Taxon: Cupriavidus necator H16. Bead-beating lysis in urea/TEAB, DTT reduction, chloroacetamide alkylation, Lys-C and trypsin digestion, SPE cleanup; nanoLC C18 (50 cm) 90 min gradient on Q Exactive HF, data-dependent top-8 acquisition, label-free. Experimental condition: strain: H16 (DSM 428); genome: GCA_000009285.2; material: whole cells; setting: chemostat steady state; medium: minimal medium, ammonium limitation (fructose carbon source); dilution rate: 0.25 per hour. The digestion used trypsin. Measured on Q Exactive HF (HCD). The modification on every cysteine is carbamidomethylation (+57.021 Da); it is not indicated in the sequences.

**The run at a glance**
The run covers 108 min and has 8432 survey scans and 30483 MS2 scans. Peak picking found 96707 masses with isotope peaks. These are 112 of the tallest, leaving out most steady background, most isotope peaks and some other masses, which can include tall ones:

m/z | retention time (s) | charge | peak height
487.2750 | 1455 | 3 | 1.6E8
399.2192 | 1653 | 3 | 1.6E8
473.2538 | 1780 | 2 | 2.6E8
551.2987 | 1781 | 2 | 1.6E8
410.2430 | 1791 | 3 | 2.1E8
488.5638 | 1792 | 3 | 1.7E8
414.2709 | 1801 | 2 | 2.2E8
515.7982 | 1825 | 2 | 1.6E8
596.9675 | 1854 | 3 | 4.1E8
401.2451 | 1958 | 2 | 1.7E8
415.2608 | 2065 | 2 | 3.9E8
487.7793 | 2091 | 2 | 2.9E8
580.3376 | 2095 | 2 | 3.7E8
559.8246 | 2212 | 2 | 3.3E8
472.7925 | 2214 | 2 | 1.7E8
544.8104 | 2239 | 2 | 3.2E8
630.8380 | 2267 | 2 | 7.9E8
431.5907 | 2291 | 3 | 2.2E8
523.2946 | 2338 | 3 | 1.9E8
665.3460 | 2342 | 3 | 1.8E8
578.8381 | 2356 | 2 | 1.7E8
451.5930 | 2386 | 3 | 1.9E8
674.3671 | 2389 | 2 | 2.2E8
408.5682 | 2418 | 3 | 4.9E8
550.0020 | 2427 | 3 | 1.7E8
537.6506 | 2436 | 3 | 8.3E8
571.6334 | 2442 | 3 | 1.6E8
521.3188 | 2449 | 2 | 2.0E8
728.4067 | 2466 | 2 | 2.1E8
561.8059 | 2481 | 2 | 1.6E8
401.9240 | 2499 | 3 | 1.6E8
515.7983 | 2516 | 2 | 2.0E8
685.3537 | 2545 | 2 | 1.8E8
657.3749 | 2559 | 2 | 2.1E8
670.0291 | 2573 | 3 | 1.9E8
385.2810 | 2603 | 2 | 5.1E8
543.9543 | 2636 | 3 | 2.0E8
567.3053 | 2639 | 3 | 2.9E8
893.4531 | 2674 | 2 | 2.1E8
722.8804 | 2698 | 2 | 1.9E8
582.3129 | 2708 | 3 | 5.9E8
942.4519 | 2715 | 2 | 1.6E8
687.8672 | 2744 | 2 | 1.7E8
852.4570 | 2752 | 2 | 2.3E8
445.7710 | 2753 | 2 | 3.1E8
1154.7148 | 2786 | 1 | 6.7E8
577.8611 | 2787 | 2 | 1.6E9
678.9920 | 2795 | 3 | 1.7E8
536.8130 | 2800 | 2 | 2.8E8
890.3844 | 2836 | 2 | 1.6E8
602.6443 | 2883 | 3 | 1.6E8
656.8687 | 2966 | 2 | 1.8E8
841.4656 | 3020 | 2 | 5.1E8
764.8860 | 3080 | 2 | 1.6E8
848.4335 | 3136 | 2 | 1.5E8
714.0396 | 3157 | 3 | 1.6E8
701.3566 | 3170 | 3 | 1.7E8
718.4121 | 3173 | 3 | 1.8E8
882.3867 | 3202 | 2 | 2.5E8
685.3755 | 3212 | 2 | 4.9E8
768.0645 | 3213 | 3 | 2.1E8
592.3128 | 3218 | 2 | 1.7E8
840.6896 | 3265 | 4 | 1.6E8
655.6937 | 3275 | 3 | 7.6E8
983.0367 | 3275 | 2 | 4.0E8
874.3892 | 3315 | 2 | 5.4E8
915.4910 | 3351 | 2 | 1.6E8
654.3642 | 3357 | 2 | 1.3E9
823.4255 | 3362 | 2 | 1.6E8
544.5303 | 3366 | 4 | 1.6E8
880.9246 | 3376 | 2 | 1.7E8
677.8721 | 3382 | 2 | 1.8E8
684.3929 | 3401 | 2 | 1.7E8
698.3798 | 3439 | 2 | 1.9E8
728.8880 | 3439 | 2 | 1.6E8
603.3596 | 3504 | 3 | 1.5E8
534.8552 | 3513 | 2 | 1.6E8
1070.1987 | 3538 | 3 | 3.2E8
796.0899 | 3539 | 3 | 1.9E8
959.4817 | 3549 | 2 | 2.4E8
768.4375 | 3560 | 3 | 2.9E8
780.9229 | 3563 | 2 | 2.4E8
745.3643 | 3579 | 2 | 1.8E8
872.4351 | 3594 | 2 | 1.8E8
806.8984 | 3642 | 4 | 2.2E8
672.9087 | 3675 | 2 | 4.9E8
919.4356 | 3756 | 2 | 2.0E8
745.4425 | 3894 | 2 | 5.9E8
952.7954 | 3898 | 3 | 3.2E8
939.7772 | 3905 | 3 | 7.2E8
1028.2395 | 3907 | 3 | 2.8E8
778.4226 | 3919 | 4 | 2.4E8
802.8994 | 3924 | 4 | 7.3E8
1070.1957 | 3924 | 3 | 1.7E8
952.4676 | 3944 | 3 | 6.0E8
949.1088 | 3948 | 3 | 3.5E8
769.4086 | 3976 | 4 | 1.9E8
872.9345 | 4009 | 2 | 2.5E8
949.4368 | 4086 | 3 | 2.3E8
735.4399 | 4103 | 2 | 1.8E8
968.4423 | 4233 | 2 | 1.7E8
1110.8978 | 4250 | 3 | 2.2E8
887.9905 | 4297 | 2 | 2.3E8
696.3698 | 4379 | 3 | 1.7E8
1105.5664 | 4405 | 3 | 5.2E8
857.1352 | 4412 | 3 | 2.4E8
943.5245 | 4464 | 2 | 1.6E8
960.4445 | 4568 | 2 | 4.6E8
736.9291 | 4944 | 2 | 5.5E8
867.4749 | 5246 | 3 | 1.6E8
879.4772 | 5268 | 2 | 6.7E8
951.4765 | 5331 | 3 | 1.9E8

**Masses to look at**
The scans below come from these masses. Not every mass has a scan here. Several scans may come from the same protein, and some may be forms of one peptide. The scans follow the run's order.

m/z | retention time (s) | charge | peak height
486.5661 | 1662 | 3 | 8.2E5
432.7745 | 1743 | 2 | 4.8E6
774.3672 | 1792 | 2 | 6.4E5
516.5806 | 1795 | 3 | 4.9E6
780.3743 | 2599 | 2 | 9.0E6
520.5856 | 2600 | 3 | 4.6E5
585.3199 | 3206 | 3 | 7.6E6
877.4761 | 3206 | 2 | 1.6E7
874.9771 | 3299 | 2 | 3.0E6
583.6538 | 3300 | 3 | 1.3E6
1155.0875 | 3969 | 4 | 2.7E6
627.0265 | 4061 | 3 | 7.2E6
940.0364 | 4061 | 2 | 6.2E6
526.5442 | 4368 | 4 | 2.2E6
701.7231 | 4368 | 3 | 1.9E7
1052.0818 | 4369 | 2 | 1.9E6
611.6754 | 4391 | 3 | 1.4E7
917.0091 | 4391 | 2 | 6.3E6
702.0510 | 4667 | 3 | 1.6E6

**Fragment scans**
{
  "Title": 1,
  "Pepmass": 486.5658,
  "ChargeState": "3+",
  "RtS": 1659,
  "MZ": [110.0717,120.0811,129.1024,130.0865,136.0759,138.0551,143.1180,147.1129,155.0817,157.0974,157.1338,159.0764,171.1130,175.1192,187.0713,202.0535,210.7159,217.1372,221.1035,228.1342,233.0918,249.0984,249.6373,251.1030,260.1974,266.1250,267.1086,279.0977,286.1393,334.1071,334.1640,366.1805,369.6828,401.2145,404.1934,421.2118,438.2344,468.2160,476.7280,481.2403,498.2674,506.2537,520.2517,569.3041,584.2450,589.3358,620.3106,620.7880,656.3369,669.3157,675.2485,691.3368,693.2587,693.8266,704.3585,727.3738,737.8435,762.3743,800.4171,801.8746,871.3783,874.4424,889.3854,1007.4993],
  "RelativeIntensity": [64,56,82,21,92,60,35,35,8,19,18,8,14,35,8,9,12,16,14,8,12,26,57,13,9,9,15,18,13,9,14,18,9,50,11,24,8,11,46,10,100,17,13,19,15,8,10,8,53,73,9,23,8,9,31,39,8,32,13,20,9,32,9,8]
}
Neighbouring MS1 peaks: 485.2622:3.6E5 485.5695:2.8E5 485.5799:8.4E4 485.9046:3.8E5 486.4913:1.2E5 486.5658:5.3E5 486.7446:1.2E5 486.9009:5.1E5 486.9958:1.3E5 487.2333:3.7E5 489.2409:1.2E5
Plausible peptides:
1. AM(ox)DLHFASAPPER - high
Fragment assignments:
110.0717 immonium H
120.0811 immonium F
155.0817 b2-CH4SO
175.1192 y1
249.6373 y4(2+)
334.1071 b3
366.1805 int DLH
401.2145 y3
481.2403 y4-NH3
498.2674 y4
506.2537 y9(2+)
520.2517 b5-CH4SO
569.3041 y5
584.2450 b5
620.3106 y11(2+)
656.3369 y6
693.8266 y12(2+)
727.3738 y7
871.3783 b8-H2O
874.4424 y8
889.3854 b8

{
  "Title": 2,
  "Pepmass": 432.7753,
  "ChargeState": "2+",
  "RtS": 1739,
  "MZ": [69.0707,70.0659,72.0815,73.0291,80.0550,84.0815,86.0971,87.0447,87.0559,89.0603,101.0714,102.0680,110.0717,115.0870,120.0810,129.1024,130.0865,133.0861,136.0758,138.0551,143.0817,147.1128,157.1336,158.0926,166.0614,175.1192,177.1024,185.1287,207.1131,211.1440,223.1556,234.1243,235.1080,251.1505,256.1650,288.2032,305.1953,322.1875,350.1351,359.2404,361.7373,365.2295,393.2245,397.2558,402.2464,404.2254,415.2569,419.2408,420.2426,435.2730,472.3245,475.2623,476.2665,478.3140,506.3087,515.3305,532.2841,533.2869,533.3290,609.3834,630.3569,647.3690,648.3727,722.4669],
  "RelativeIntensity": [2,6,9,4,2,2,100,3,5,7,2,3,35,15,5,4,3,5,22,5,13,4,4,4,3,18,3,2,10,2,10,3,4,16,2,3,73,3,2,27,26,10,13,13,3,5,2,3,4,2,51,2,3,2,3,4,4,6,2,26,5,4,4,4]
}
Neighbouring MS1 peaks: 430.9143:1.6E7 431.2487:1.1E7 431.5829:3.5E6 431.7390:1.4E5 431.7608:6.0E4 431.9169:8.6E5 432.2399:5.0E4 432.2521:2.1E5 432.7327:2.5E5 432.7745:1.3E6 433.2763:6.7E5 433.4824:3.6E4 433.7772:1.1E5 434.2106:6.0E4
Plausible peptides:
1. AALHIALR - high
Fragment assignments:
86.0971 immonium L/I
110.0717 immonium H
115.0870 a2
143.0817 b2
157.1336 int AL-CO
158.0926 y1-NH3
175.1192 y1
185.1287 int AL
223.1556 int LH-CO
251.1505 int LH
256.1650 b3
288.2032 y2
305.1953 y5(2+)
322.1875 int ALH
359.2404 y3
361.7373 y6(2+)
365.2295 a4
393.2245 b4
397.2558 y7(2+)
435.2730 int ALHI
472.3245 y4
478.3140 a5
506.3087 b5
609.3834 y5
722.4669 y6

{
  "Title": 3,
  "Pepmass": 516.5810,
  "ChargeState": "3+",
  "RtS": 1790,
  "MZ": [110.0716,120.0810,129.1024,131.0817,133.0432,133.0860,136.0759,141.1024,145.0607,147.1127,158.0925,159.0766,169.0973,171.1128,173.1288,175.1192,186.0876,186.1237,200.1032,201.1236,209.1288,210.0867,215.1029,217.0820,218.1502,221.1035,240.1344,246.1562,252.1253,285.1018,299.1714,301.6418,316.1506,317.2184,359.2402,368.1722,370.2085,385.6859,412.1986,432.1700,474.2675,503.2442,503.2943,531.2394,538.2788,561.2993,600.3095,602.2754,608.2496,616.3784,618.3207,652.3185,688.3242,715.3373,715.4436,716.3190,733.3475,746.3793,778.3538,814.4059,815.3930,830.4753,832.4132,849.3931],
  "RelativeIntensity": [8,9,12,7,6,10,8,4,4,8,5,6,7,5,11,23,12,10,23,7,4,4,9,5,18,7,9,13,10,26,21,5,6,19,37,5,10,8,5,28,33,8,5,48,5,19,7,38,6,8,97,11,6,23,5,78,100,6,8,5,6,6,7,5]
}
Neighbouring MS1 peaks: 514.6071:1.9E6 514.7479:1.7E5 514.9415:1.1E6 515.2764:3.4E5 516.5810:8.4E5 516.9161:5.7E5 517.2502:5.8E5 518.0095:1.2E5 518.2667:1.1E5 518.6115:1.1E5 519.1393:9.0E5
Plausible peptides:
1. M(ox)HFVANVDGSDLAR - high
Fragment assignments:
110.0716 immonium H
120.0810 immonium F
145.0607 int GS
158.0925 y1-NH3
171.1128 int VA
175.1192 y1
186.0876 int AN
215.1029 int VD
221.1035 b2-CH4SO
246.1562 y2
285.1018 b2
301.6418 b5(2+)
316.1506 int SDL
359.2402 y3
368.1722 b3-CH4SO
432.1700 b3
474.2675 y4
503.2442 a4
531.2394 b4
538.2788 b5-CH4SO
561.2993 y5
600.3095 y6-H2O
602.2754 b5
618.3207 y6
652.3185 b6-CH4SO
688.3242 a6
715.3373 y7-H2O
716.3190 b6
733.3475 y7
814.4059 y8-H2O
815.3930 b7
832.4132 y8

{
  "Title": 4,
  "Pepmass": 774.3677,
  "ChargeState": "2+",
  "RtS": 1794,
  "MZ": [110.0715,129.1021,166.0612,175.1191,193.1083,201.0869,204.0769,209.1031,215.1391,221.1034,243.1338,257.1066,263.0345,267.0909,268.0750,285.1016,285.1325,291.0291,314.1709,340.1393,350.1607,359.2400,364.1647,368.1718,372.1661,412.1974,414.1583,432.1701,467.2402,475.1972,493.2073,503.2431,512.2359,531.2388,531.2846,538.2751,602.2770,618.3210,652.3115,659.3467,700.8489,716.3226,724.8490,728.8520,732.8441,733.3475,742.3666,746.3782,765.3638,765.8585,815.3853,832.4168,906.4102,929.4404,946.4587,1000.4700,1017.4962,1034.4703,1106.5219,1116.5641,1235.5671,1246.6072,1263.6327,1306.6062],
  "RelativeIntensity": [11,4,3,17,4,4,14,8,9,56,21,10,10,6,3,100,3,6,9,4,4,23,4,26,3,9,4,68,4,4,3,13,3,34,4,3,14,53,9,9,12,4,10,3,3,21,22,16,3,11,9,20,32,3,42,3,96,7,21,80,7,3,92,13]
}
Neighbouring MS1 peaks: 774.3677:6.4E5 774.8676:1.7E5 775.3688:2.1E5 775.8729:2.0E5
Same neutral mass as scan 3, at another charge and at about the same time. Shared peaks include scan 3's b5, b6, b7, y1, y3, y6, y7 and y8.
Plausible peptides:
1. M(ox)HFVANVDGSDLAR - high
Fragment assignments:
110.0715 immonium H
175.1191 y1
221.1034 b2-CH4SO
257.1066 a2
267.0909 b2-H2O
285.1016 b2
285.1325 int HF
359.2400 y3
368.1718 b3-CH4SO
414.1583 b3-H2O
432.1701 b3
467.2402 b4-CH4SO
503.2431 a4
531.2388 b4
538.2751 b5-CH4SO
602.2770 b5
618.3210 y6
700.8489 y13(2+)
716.3226 b6
733.3475 y7
742.3666 p-CH4SO(2+)
765.3638 p-H2O(2+)
765.8585 p-NH3(2+)
815.3853 b7
832.4168 y8
929.4404 y9-NH3
946.4587 y9
1000.4700 y10-NH3
1017.4962 y10
1116.5641 y11
1246.6072 y12-NH3
1263.6327 y12
Probable second peptide in the scan: LEAESLCSGAEVQR [z=2] - b2 243.1338, b3 314.1709, y4 531.2846, y6 659.3467, y7 746.3782, y8 906.4102, y10 1106.5219, y11 1235.5671, y12 1306.6062

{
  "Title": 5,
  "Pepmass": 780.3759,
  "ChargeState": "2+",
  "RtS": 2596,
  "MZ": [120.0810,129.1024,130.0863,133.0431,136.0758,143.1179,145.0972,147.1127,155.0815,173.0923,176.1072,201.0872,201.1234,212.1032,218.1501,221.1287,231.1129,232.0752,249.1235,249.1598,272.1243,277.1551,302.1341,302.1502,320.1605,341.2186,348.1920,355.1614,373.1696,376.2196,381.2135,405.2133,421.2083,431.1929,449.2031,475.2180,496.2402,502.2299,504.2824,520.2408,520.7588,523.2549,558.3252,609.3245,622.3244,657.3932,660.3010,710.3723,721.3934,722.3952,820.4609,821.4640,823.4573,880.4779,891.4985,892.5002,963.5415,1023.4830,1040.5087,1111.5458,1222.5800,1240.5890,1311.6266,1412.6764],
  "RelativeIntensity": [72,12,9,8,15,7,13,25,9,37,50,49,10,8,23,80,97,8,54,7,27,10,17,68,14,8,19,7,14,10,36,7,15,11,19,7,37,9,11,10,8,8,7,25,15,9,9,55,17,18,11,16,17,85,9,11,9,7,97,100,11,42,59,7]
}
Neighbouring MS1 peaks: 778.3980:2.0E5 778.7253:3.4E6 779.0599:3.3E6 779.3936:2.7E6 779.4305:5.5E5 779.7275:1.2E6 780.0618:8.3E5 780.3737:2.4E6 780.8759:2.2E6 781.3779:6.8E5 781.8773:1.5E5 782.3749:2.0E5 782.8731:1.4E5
Plausible peptides:
1. FTAEACGLTLDYAK - high
Fragment assignments:
120.0810 immonium F
129.1024 y1-H2O
130.0863 y1-NH3
133.0431 immonium C(cam)
136.0758 immonium Y
145.0972 int TA-CO
147.1127 y1
155.0815 int TA-H2O
173.0923 int TA
201.0872 int AE
201.1234 y2-NH3
218.1501 y2
221.1287 a2
231.1129 b2-H2O
232.0752 int AC
249.1235 b2
272.1243 int AEA
302.1341 int TAE
302.1502 b3-H2O
320.1605 b3
373.1696 int TAEA
381.2135 y3
421.2083 a4
431.1929 b4-H2O
449.2031 b4
496.2402 y4
502.2299 b5-H2O
520.2408 b5
520.7588 y9(2+)
609.3245 y5
710.3723 y6
823.4573 y7
880.4779 y8
1023.4830 y9-NH3
1040.5087 y9
1111.5458 y10
1222.5800 y11-H2O
1240.5890 y11
1311.6266 y12
1412.6764 y13

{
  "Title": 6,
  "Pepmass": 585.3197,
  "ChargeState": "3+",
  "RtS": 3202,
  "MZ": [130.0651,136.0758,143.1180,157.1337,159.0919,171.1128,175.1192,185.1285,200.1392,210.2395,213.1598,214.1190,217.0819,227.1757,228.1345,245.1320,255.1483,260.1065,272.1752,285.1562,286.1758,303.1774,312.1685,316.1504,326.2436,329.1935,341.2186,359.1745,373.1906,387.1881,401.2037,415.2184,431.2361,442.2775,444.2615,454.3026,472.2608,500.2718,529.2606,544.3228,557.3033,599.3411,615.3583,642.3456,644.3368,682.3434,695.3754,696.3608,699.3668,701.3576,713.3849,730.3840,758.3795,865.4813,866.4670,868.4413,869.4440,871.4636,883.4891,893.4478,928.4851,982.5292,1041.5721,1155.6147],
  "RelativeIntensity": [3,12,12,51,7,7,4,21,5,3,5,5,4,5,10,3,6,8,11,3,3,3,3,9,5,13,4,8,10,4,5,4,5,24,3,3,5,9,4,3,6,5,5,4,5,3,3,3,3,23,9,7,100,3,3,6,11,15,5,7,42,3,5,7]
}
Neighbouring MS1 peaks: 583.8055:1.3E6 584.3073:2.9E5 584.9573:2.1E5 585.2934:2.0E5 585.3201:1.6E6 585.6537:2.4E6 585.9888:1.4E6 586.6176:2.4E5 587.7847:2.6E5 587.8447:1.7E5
Plausible peptides:
1. AITDVVNIGIGGSDLGPR - high
Fragment assignments:
143.1180 int IG-CO
157.1337 a2
171.1128 int IG
175.1192 y1
185.1285 b2
200.1392 int NI-CO
214.1190 int VN
217.0819 int TD
228.1345 int NI
255.1483 y2-NH3
272.1752 y2
285.1562 int NIG
286.1758 b3
312.1685 y3-NH3
316.1504 int TDV
329.1935 y3
341.2186 int IGIG
401.2037 b4
415.2184 int TDVV
442.2775 y4
500.2718 b5
557.3033 y5
599.3411 b6
644.3368 y6
695.3754 b7-H2O
696.3608 b7-NH3
701.3576 y7
713.3849 b7
758.3795 y8
865.4813 b9-H2O
866.4670 b9-NH3
871.4636 y9
883.4891 b9
928.4851 y10
1041.5721 y11
1155.6147 y12

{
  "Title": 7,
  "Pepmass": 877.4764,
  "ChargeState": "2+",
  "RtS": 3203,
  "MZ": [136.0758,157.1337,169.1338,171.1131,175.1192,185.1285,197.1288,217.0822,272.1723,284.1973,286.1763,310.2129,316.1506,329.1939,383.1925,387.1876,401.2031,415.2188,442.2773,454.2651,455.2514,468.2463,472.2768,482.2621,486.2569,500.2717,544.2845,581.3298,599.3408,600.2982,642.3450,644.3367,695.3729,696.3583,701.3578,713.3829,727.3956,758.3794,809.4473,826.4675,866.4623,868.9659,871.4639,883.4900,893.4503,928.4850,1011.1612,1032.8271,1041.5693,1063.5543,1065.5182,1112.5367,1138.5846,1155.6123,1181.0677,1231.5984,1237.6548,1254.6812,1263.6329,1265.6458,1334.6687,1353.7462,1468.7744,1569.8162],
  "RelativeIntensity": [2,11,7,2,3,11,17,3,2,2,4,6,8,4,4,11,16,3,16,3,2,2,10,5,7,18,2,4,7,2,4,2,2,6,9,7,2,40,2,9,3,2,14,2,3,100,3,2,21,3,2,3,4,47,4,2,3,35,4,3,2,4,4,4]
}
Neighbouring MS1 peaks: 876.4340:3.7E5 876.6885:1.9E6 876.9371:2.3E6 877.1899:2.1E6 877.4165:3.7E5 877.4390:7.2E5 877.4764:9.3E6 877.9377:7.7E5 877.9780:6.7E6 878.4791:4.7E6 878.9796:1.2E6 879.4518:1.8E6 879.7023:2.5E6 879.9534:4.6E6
The same neutral mass as scan 6, in a different charge state and at about the same time. The peaks in common include that scan's y4, y6, y7, y8, y9, y10, y11 and y12.
Plausible peptides:
1. AITDVVNIGIGGSDLGPR - high
Fragment assignments:
157.1337 a2
171.1131 int IG
175.1192 y1
185.1285 b2
217.0822 int TD
272.1723 y2
284.1973 int IGI
286.1763 b3
316.1506 int TDV
329.1939 y3
383.1925 b4-H2O
401.2031 b4
415.2188 int TDVV
442.2773 y4
472.2768 a5
482.2621 b5-H2O
500.2717 b5
581.3298 b6-H2O
599.3408 b6
644.3367 y6
695.3729 b7-H2O
696.3583 b7-NH3
701.3578 y7
713.3829 b7
758.3794 y8
809.4473 b8-NH3
826.4675 b8
866.4623 b9-NH3
868.9659 p-NH3(2+)
871.4639 y9
883.4900 b9
928.4850 y10
1041.5693 y11
1138.5846 y12-NH3
1155.6123 y12
1237.6548 y13-NH3
1254.6812 y13
1353.7462 y14
1468.7744 y15
1569.8162 y16

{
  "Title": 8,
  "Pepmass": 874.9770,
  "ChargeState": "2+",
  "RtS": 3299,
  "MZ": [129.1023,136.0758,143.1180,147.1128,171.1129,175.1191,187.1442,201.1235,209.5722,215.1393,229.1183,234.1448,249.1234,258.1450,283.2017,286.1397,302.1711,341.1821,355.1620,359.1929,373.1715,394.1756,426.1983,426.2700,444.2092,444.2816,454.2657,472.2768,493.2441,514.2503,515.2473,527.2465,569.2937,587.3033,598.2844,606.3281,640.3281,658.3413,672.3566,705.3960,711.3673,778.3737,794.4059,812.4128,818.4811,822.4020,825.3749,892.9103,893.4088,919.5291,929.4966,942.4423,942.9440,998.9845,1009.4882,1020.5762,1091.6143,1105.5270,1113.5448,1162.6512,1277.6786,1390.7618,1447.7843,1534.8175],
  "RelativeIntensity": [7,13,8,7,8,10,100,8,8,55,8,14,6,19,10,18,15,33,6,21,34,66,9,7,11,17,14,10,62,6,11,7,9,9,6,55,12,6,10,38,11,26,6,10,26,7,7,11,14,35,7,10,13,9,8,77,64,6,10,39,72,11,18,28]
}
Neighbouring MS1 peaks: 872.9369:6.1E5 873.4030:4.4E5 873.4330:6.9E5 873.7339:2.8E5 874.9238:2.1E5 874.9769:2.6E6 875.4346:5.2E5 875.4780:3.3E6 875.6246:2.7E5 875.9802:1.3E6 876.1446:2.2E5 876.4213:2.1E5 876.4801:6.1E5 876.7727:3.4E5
Plausible peptides:
1. TLSGLDAATTLVIVCSK - high
Fragment assignments:
129.1023 y1-H2O
143.1180 int GL-CO
147.1128 y1
171.1129 int GL
187.1442 a2
201.1235 int LS
215.1393 b2
229.1183 int LD
234.1448 y2
258.1450 int LSG
286.1397 int GLD
302.1711 b3
341.1821 b4-H2O
359.1929 b4
373.1715 int SGLD
394.1756 y3
444.2816 a5
454.2657 b5-H2O
472.2768 b5
493.2441 y4
569.2937 b6-H2O
587.3033 b6
606.3281 y5
640.3281 b7-H2O
658.3413 b7
705.3960 y6
711.3673 b8-H2O
812.4128 b9-H2O
818.4811 y7
919.5291 y8
1020.5762 y9
1091.6143 y10
1162.6512 y11
1277.6786 y12
1390.7618 y13
1447.7843 y14
1534.8175 y15

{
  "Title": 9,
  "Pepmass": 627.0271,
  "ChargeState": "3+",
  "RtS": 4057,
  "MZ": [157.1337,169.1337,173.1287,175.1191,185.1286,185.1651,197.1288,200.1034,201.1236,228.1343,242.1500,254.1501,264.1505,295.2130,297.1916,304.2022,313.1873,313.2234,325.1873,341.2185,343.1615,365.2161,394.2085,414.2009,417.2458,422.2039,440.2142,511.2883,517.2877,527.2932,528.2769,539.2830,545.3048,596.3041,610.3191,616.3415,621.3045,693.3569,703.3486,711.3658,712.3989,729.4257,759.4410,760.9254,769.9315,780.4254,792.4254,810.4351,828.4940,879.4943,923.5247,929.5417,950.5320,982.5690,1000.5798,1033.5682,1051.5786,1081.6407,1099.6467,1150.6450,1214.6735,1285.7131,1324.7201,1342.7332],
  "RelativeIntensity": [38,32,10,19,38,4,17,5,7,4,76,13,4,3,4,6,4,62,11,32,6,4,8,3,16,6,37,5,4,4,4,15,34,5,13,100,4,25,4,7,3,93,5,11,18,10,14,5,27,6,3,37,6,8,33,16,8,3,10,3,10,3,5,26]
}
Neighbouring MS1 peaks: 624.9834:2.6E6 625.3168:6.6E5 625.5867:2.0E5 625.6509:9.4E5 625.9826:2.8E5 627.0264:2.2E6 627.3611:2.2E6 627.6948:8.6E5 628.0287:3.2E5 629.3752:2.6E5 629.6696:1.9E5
Plausible peptides:
1. ALGVPVGADVATVLAQIER - high
Fragment assignments:
157.1337 a2
169.1337 int VP-CO
173.1287 int TV-CO
175.1191 y1
185.1286 b2
197.1288 int VP
200.1034 int AQ
201.1236 int TV
228.1343 int VGA
242.1500 b3
254.1501 int GVP
264.1505 y4-H2O(2+)
313.1873 int LAQ
313.2234 a4
325.1873 int PVGA
341.2185 b4
343.1615 int VGAD
365.2161 y6(2+)
417.2458 y3
440.2142 int PVGAD
527.2932 y4-H2O
528.2769 y4-NH3
539.2830 int PVGADV
545.3048 y4
616.3415 y5
712.3989 y6-NH3
729.4257 y6
760.9254 y15-H2O(2+)
769.9315 y15(2+)
780.4254 b9
828.4940 y7
879.4943 b10
929.5417 y8
950.5320 b11
982.5690 y9-H2O
1000.5798 y9
1033.5682 b12-H2O
1051.5786 b12
1081.6407 y10-H2O
1099.6467 y10
1150.6450 b13
1214.6735 y11
1285.7131 y12
1324.7201 y13-H2O
1342.7332 y13

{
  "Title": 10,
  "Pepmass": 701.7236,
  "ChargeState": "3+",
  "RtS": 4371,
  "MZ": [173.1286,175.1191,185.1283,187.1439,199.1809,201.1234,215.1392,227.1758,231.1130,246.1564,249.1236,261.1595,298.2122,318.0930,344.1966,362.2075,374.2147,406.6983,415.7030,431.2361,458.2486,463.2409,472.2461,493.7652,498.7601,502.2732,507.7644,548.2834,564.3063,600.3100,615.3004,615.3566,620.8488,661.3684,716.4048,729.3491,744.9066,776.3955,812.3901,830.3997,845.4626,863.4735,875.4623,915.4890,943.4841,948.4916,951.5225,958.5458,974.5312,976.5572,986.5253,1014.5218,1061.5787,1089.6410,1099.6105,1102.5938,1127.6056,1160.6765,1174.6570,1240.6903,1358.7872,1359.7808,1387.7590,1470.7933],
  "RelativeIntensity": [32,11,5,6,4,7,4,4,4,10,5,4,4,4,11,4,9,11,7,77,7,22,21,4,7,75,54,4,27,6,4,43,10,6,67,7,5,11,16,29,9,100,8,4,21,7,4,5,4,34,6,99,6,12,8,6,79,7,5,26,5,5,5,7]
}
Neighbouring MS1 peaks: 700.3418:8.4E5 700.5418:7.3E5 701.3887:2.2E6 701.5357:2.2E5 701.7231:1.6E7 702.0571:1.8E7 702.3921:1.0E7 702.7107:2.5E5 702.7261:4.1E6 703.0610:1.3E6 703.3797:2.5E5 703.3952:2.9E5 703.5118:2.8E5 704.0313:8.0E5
Plausible peptides:
1. NRITDETLALLFTLAGQAR - high
Fragment assignments:
175.1191 y1
185.1283 int LA
187.1439 int IT-CO
199.1809 int LL-CO
215.1392 int IT
227.1758 int LL
231.1130 int FT-H2O
246.1564 y2
249.1236 int FT
261.1595 int LF
298.2122 int LAL
344.1966 int LFT-H2O
362.2075 int LFT
374.2147 y3
406.6983 b7-H2O(2+)
415.7030 b7(2+)
431.2361 y4
463.2409 b8-H2O(2+)
472.2461 b8(2+)
498.7601 b9-H2O(2+)
502.2732 y5
507.7644 b9(2+)
564.3063 b10(2+)
600.3100 b5
615.3566 y6
620.8488 b11(2+)
716.4048 y7
729.3491 b6
744.9066 b13(2+)
812.3901 b7-H2O
830.3997 b7
845.4626 y8-H2O
863.4735 y8
915.4890 a8
943.4841 b8
958.5458 y9-H2O
976.5572 y9
986.5253 a9
1014.5218 b9
1089.6410 y10
1099.6105 a10
1127.6056 b10
1160.6765 y11
1240.6903 b11
1387.7590 b12
1470.7933 b13-H2O

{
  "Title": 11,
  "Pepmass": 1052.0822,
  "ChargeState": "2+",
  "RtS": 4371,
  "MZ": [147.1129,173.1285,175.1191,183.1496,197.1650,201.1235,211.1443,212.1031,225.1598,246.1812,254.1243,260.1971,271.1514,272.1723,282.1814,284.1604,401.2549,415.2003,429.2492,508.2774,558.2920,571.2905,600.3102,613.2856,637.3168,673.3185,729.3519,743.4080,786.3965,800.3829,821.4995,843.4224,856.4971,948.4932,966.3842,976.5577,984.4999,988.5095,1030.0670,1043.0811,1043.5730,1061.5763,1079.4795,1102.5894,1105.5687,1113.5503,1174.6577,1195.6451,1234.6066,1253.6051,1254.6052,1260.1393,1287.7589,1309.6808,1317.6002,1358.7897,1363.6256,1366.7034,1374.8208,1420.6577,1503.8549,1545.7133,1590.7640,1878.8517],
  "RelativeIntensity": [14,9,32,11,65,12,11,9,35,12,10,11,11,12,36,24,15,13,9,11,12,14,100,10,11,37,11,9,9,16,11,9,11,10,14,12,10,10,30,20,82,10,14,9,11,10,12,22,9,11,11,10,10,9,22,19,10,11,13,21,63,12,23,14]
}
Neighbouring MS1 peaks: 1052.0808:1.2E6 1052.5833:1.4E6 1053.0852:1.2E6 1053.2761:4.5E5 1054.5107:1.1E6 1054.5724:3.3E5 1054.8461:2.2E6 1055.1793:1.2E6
Same neutral mass as scan 10, at another charge and at about the same time. The peaks in common include scan 10's b5, b6, y1 and y9.
Plausible peptides:
1. NRITDETLALLFTLAGQAR - fairly high
Fragment assignments:
175.1191 y1
254.1243 b2-NH3
271.1514 b2
600.3102 b5
729.3519 b6
976.5577 y9
1043.0811 p-H2O(2+)
1043.5730 p-NH3(2+)
1374.8208 y13
1503.8549 y14

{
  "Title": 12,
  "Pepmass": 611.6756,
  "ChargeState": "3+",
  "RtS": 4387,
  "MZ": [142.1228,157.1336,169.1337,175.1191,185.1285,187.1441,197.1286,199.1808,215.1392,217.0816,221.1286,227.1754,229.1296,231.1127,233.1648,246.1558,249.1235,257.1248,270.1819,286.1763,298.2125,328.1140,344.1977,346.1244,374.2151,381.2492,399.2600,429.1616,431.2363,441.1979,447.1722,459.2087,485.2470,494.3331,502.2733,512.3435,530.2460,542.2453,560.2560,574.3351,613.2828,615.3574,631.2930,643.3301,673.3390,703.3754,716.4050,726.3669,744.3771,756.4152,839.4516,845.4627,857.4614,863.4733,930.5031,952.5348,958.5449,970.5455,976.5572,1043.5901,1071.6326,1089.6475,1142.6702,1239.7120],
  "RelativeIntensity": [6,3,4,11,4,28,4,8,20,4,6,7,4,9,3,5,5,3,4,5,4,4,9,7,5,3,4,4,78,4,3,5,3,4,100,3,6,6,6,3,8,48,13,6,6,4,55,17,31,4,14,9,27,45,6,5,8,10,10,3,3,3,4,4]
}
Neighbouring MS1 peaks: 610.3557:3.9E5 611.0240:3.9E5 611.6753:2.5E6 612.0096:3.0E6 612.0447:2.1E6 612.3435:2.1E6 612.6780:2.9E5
Against scan 10, this peptide measures about 270.14 Da lighter. The peaks in common include scan 10's y3, y4, y5, y6, y7, y8, y9 and y10. Shifted by that mass: that scan's b6 to 459.2087 (b4 here), b7 to 560.2560 (b5 here), b8 to 673.3390 (b6 here), b9 to 744.3771 (b7 here), b10 to 857.4614 (b8 here).
Plausible peptides:
1. ITDETLALLFTLAGQAR - high
Fragment assignments:
157.1336 int LA-CO
175.1191 y1
185.1285 int LA
187.1441 a2
197.1286 b2-H2O
199.1808 int LL-CO
215.1392 b2
217.0816 int TD
221.1286 int FT-CO
227.1754 int LL
229.1296 y2-NH3
231.1127 int FT-H2O
246.1558 y2
249.1235 int FT
257.1248 int AGQ
286.1763 int TLA
298.2125 int LAL
328.1140 int TDE-H2O
346.1244 int TDE
374.2151 y3
399.2600 int TLAL
431.2363 y4
441.1979 b4-H2O
447.1722 int TDET
459.2087 b4
485.2470 y5-NH3
502.2733 y5
542.2453 b5-H2O
560.2560 b5
615.3574 y6
673.3390 b6
716.4050 y7
726.3669 b7-H2O
744.3771 b7
839.4516 b8-H2O
845.4627 y8-H2O
857.4614 b8
863.4733 y8
952.5348 b9-H2O
958.5449 y9-H2O
970.5455 b9
976.5572 y9
1071.6326 y10-H2O
1089.6475 y10
1142.6702 y11-H2O

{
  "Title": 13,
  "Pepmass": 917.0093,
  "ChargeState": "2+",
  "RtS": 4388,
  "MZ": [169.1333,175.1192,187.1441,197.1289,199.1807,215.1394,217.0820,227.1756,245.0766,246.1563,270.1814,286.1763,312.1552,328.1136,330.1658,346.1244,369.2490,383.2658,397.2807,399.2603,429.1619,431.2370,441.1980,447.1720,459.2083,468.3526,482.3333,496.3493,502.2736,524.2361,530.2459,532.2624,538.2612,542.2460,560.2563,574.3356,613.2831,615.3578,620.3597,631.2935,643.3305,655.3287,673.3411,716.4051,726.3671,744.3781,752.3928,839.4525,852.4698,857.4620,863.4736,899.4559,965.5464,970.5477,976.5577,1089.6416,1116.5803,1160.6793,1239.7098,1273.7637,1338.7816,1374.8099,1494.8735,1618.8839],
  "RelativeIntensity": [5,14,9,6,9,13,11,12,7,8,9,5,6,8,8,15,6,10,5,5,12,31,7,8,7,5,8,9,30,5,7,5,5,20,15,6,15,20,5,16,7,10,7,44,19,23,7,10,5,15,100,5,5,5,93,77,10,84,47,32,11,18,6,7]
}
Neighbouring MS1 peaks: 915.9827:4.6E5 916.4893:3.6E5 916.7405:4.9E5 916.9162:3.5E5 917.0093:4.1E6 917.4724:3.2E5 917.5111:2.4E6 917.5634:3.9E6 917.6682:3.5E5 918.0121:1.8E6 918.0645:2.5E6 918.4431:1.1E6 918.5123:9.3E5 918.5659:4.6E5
Same neutral mass as scan 12, in a different charge state and at about the same time. Recurring here: that scan's y2, y4, y5, y6, y7, y8, y9 and y10.
Plausible peptides:
1. ITDETLALLFTLAGQAR - high
Fragment assignments:
175.1192 y1
187.1441 a2
197.1289 b2-H2O
199.1807 int LL-CO
215.1394 b2
217.0820 int TD
227.1756 int LL
245.0766 int DE
246.1563 y2
286.1763 int TLA
312.1552 b3-H2O
328.1136 int TDE-H2O
330.1658 b3
346.1244 int TDE
399.2603 int TLAL
431.2370 y4
441.1980 b4-H2O
447.1720 int TDET
459.2083 b4
502.2736 y5
532.2624 a5
542.2460 b5-H2O
560.2563 b5
615.3578 y6
655.3287 b6-H2O
673.3411 b6
716.4051 y7
726.3671 b7-H2O
744.3781 b7
839.4525 b8-H2O
857.4620 b8
863.4736 y8
970.5477 b9
976.5577 y9
1089.6416 y10
1160.6793 y11
1273.7637 y12
1374.8099 y13
1618.8839 y15

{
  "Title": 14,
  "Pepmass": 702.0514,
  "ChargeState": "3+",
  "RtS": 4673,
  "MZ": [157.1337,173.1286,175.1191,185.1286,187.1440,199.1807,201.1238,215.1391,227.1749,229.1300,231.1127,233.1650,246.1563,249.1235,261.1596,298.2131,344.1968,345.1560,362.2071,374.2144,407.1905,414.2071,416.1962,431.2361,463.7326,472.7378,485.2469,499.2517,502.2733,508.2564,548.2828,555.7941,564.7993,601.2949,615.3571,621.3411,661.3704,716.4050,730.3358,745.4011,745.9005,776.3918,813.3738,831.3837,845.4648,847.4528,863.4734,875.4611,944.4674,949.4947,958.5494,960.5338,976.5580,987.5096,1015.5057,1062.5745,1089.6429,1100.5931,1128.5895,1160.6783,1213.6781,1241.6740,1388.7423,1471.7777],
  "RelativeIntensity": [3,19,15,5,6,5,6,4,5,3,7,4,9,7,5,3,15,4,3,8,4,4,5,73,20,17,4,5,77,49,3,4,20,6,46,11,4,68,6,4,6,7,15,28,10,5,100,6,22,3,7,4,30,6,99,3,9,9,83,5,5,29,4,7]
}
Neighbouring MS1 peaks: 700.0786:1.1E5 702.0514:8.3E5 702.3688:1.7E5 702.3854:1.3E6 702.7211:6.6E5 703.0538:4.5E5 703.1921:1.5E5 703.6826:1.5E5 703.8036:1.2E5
Against scan 11, the neutral mass is about 0.98 Da heavier. Recurring here: that scan's y1 and y9. Moved by the same mass: that scan's b5 to 601.2949, b6 to 730.3358.
Plausible peptides:
1. N(deam)RITDETLALLFTLAGQAR - high
Fragment assignments:
157.1337 int LA-CO
175.1191 y1
185.1286 int LA
187.1440 int IT-CO
199.1807 int LL-CO
215.1391 int IT
227.1749 int LL
229.1300 y2-NH3
231.1127 int FT-H2O
233.1650 int LF-CO
246.1563 y2
249.1235 int FT
261.1596 int LF
298.2131 int LAL
344.1968 int LFT-H2O
362.2071 int LFT
374.2144 y3
407.1905 b7-H2O(2+)
414.2071 y4-NH3
416.1962 b7(2+)
431.2361 y4
463.7326 b8-H2O(2+)
472.7378 b8(2+)
485.2469 y5-NH3
499.2517 b9-H2O(2+)
502.2733 y5
508.2564 b9(2+)
555.7941 b10-H2O(2+)
564.7993 b10(2+)
601.2949 b5
615.3571 y6
621.3411 b11(2+)
716.4050 y7
730.3358 b6
745.4011 b13(2+)
745.9005 b13(2+) isotope
813.3738 b7-H2O
831.3837 b7
845.4648 y8-H2O
863.4734 y8
944.4674 b8
958.5494 y9-H2O
976.5580 y9
987.5096 a9
1015.5057 b9
1089.6429 y10
1100.5931 a10
1128.5895 b10
1160.6783 y11
1213.6781 a11
1241.6740 b11
1388.7423 b12
1471.7777 b13-H2O

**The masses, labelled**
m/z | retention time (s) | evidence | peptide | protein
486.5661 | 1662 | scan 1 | AM(ox)DLHFASAPPER | pgi
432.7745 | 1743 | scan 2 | AALHIALR | pgi
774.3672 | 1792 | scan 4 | M(ox)HFVANVDGSDLAR | pgi
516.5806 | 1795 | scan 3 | M(ox)HFVANVDGSDLAR | pgi
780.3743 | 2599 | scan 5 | FTAEACGLTLDYAK | pgi
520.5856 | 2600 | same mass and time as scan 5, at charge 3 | FTAEACGLTLDYAK | pgi
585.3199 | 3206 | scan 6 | AITDVVNIGIGGSDLGPR | pgi
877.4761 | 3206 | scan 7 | AITDVVNIGIGGSDLGPR | pgi
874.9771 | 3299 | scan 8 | TLSGLDAATTLVIVCSK | pgi
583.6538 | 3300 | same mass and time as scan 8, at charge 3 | TLSGLDAATTLVIVCSK | pgi
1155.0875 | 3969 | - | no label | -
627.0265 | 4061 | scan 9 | ALGVPVGADVATVLAQIER | pgi
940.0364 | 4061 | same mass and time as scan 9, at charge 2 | ALGVPVGADVATVLAQIER | pgi
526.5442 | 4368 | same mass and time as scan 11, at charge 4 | NRITDETLALLFTLAGQAR | pgi
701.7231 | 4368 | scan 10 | NRITDETLALLFTLAGQAR | pgi
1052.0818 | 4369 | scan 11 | NRITDETLALLFTLAGQAR | pgi
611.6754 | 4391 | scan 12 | ITDETLALLFTLAGQAR | pgi
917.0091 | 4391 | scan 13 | ITDETLALLFTLAGQAR | pgi
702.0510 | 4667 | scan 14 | N(deam)RITDETLALLFTLAGQAR | pgi

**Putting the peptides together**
- Scans 1, 2, 3, 4, 5, 6, 7, 8, 9, 10, 11, 12, 13 and 14: 9 peptides of Glucose-6-phosphate isomerase (pgi, Q0K135). These scans cover residues 39-71, 92-99, 108-126, 143-160, 176-206 and 297-309 of its 544 residues.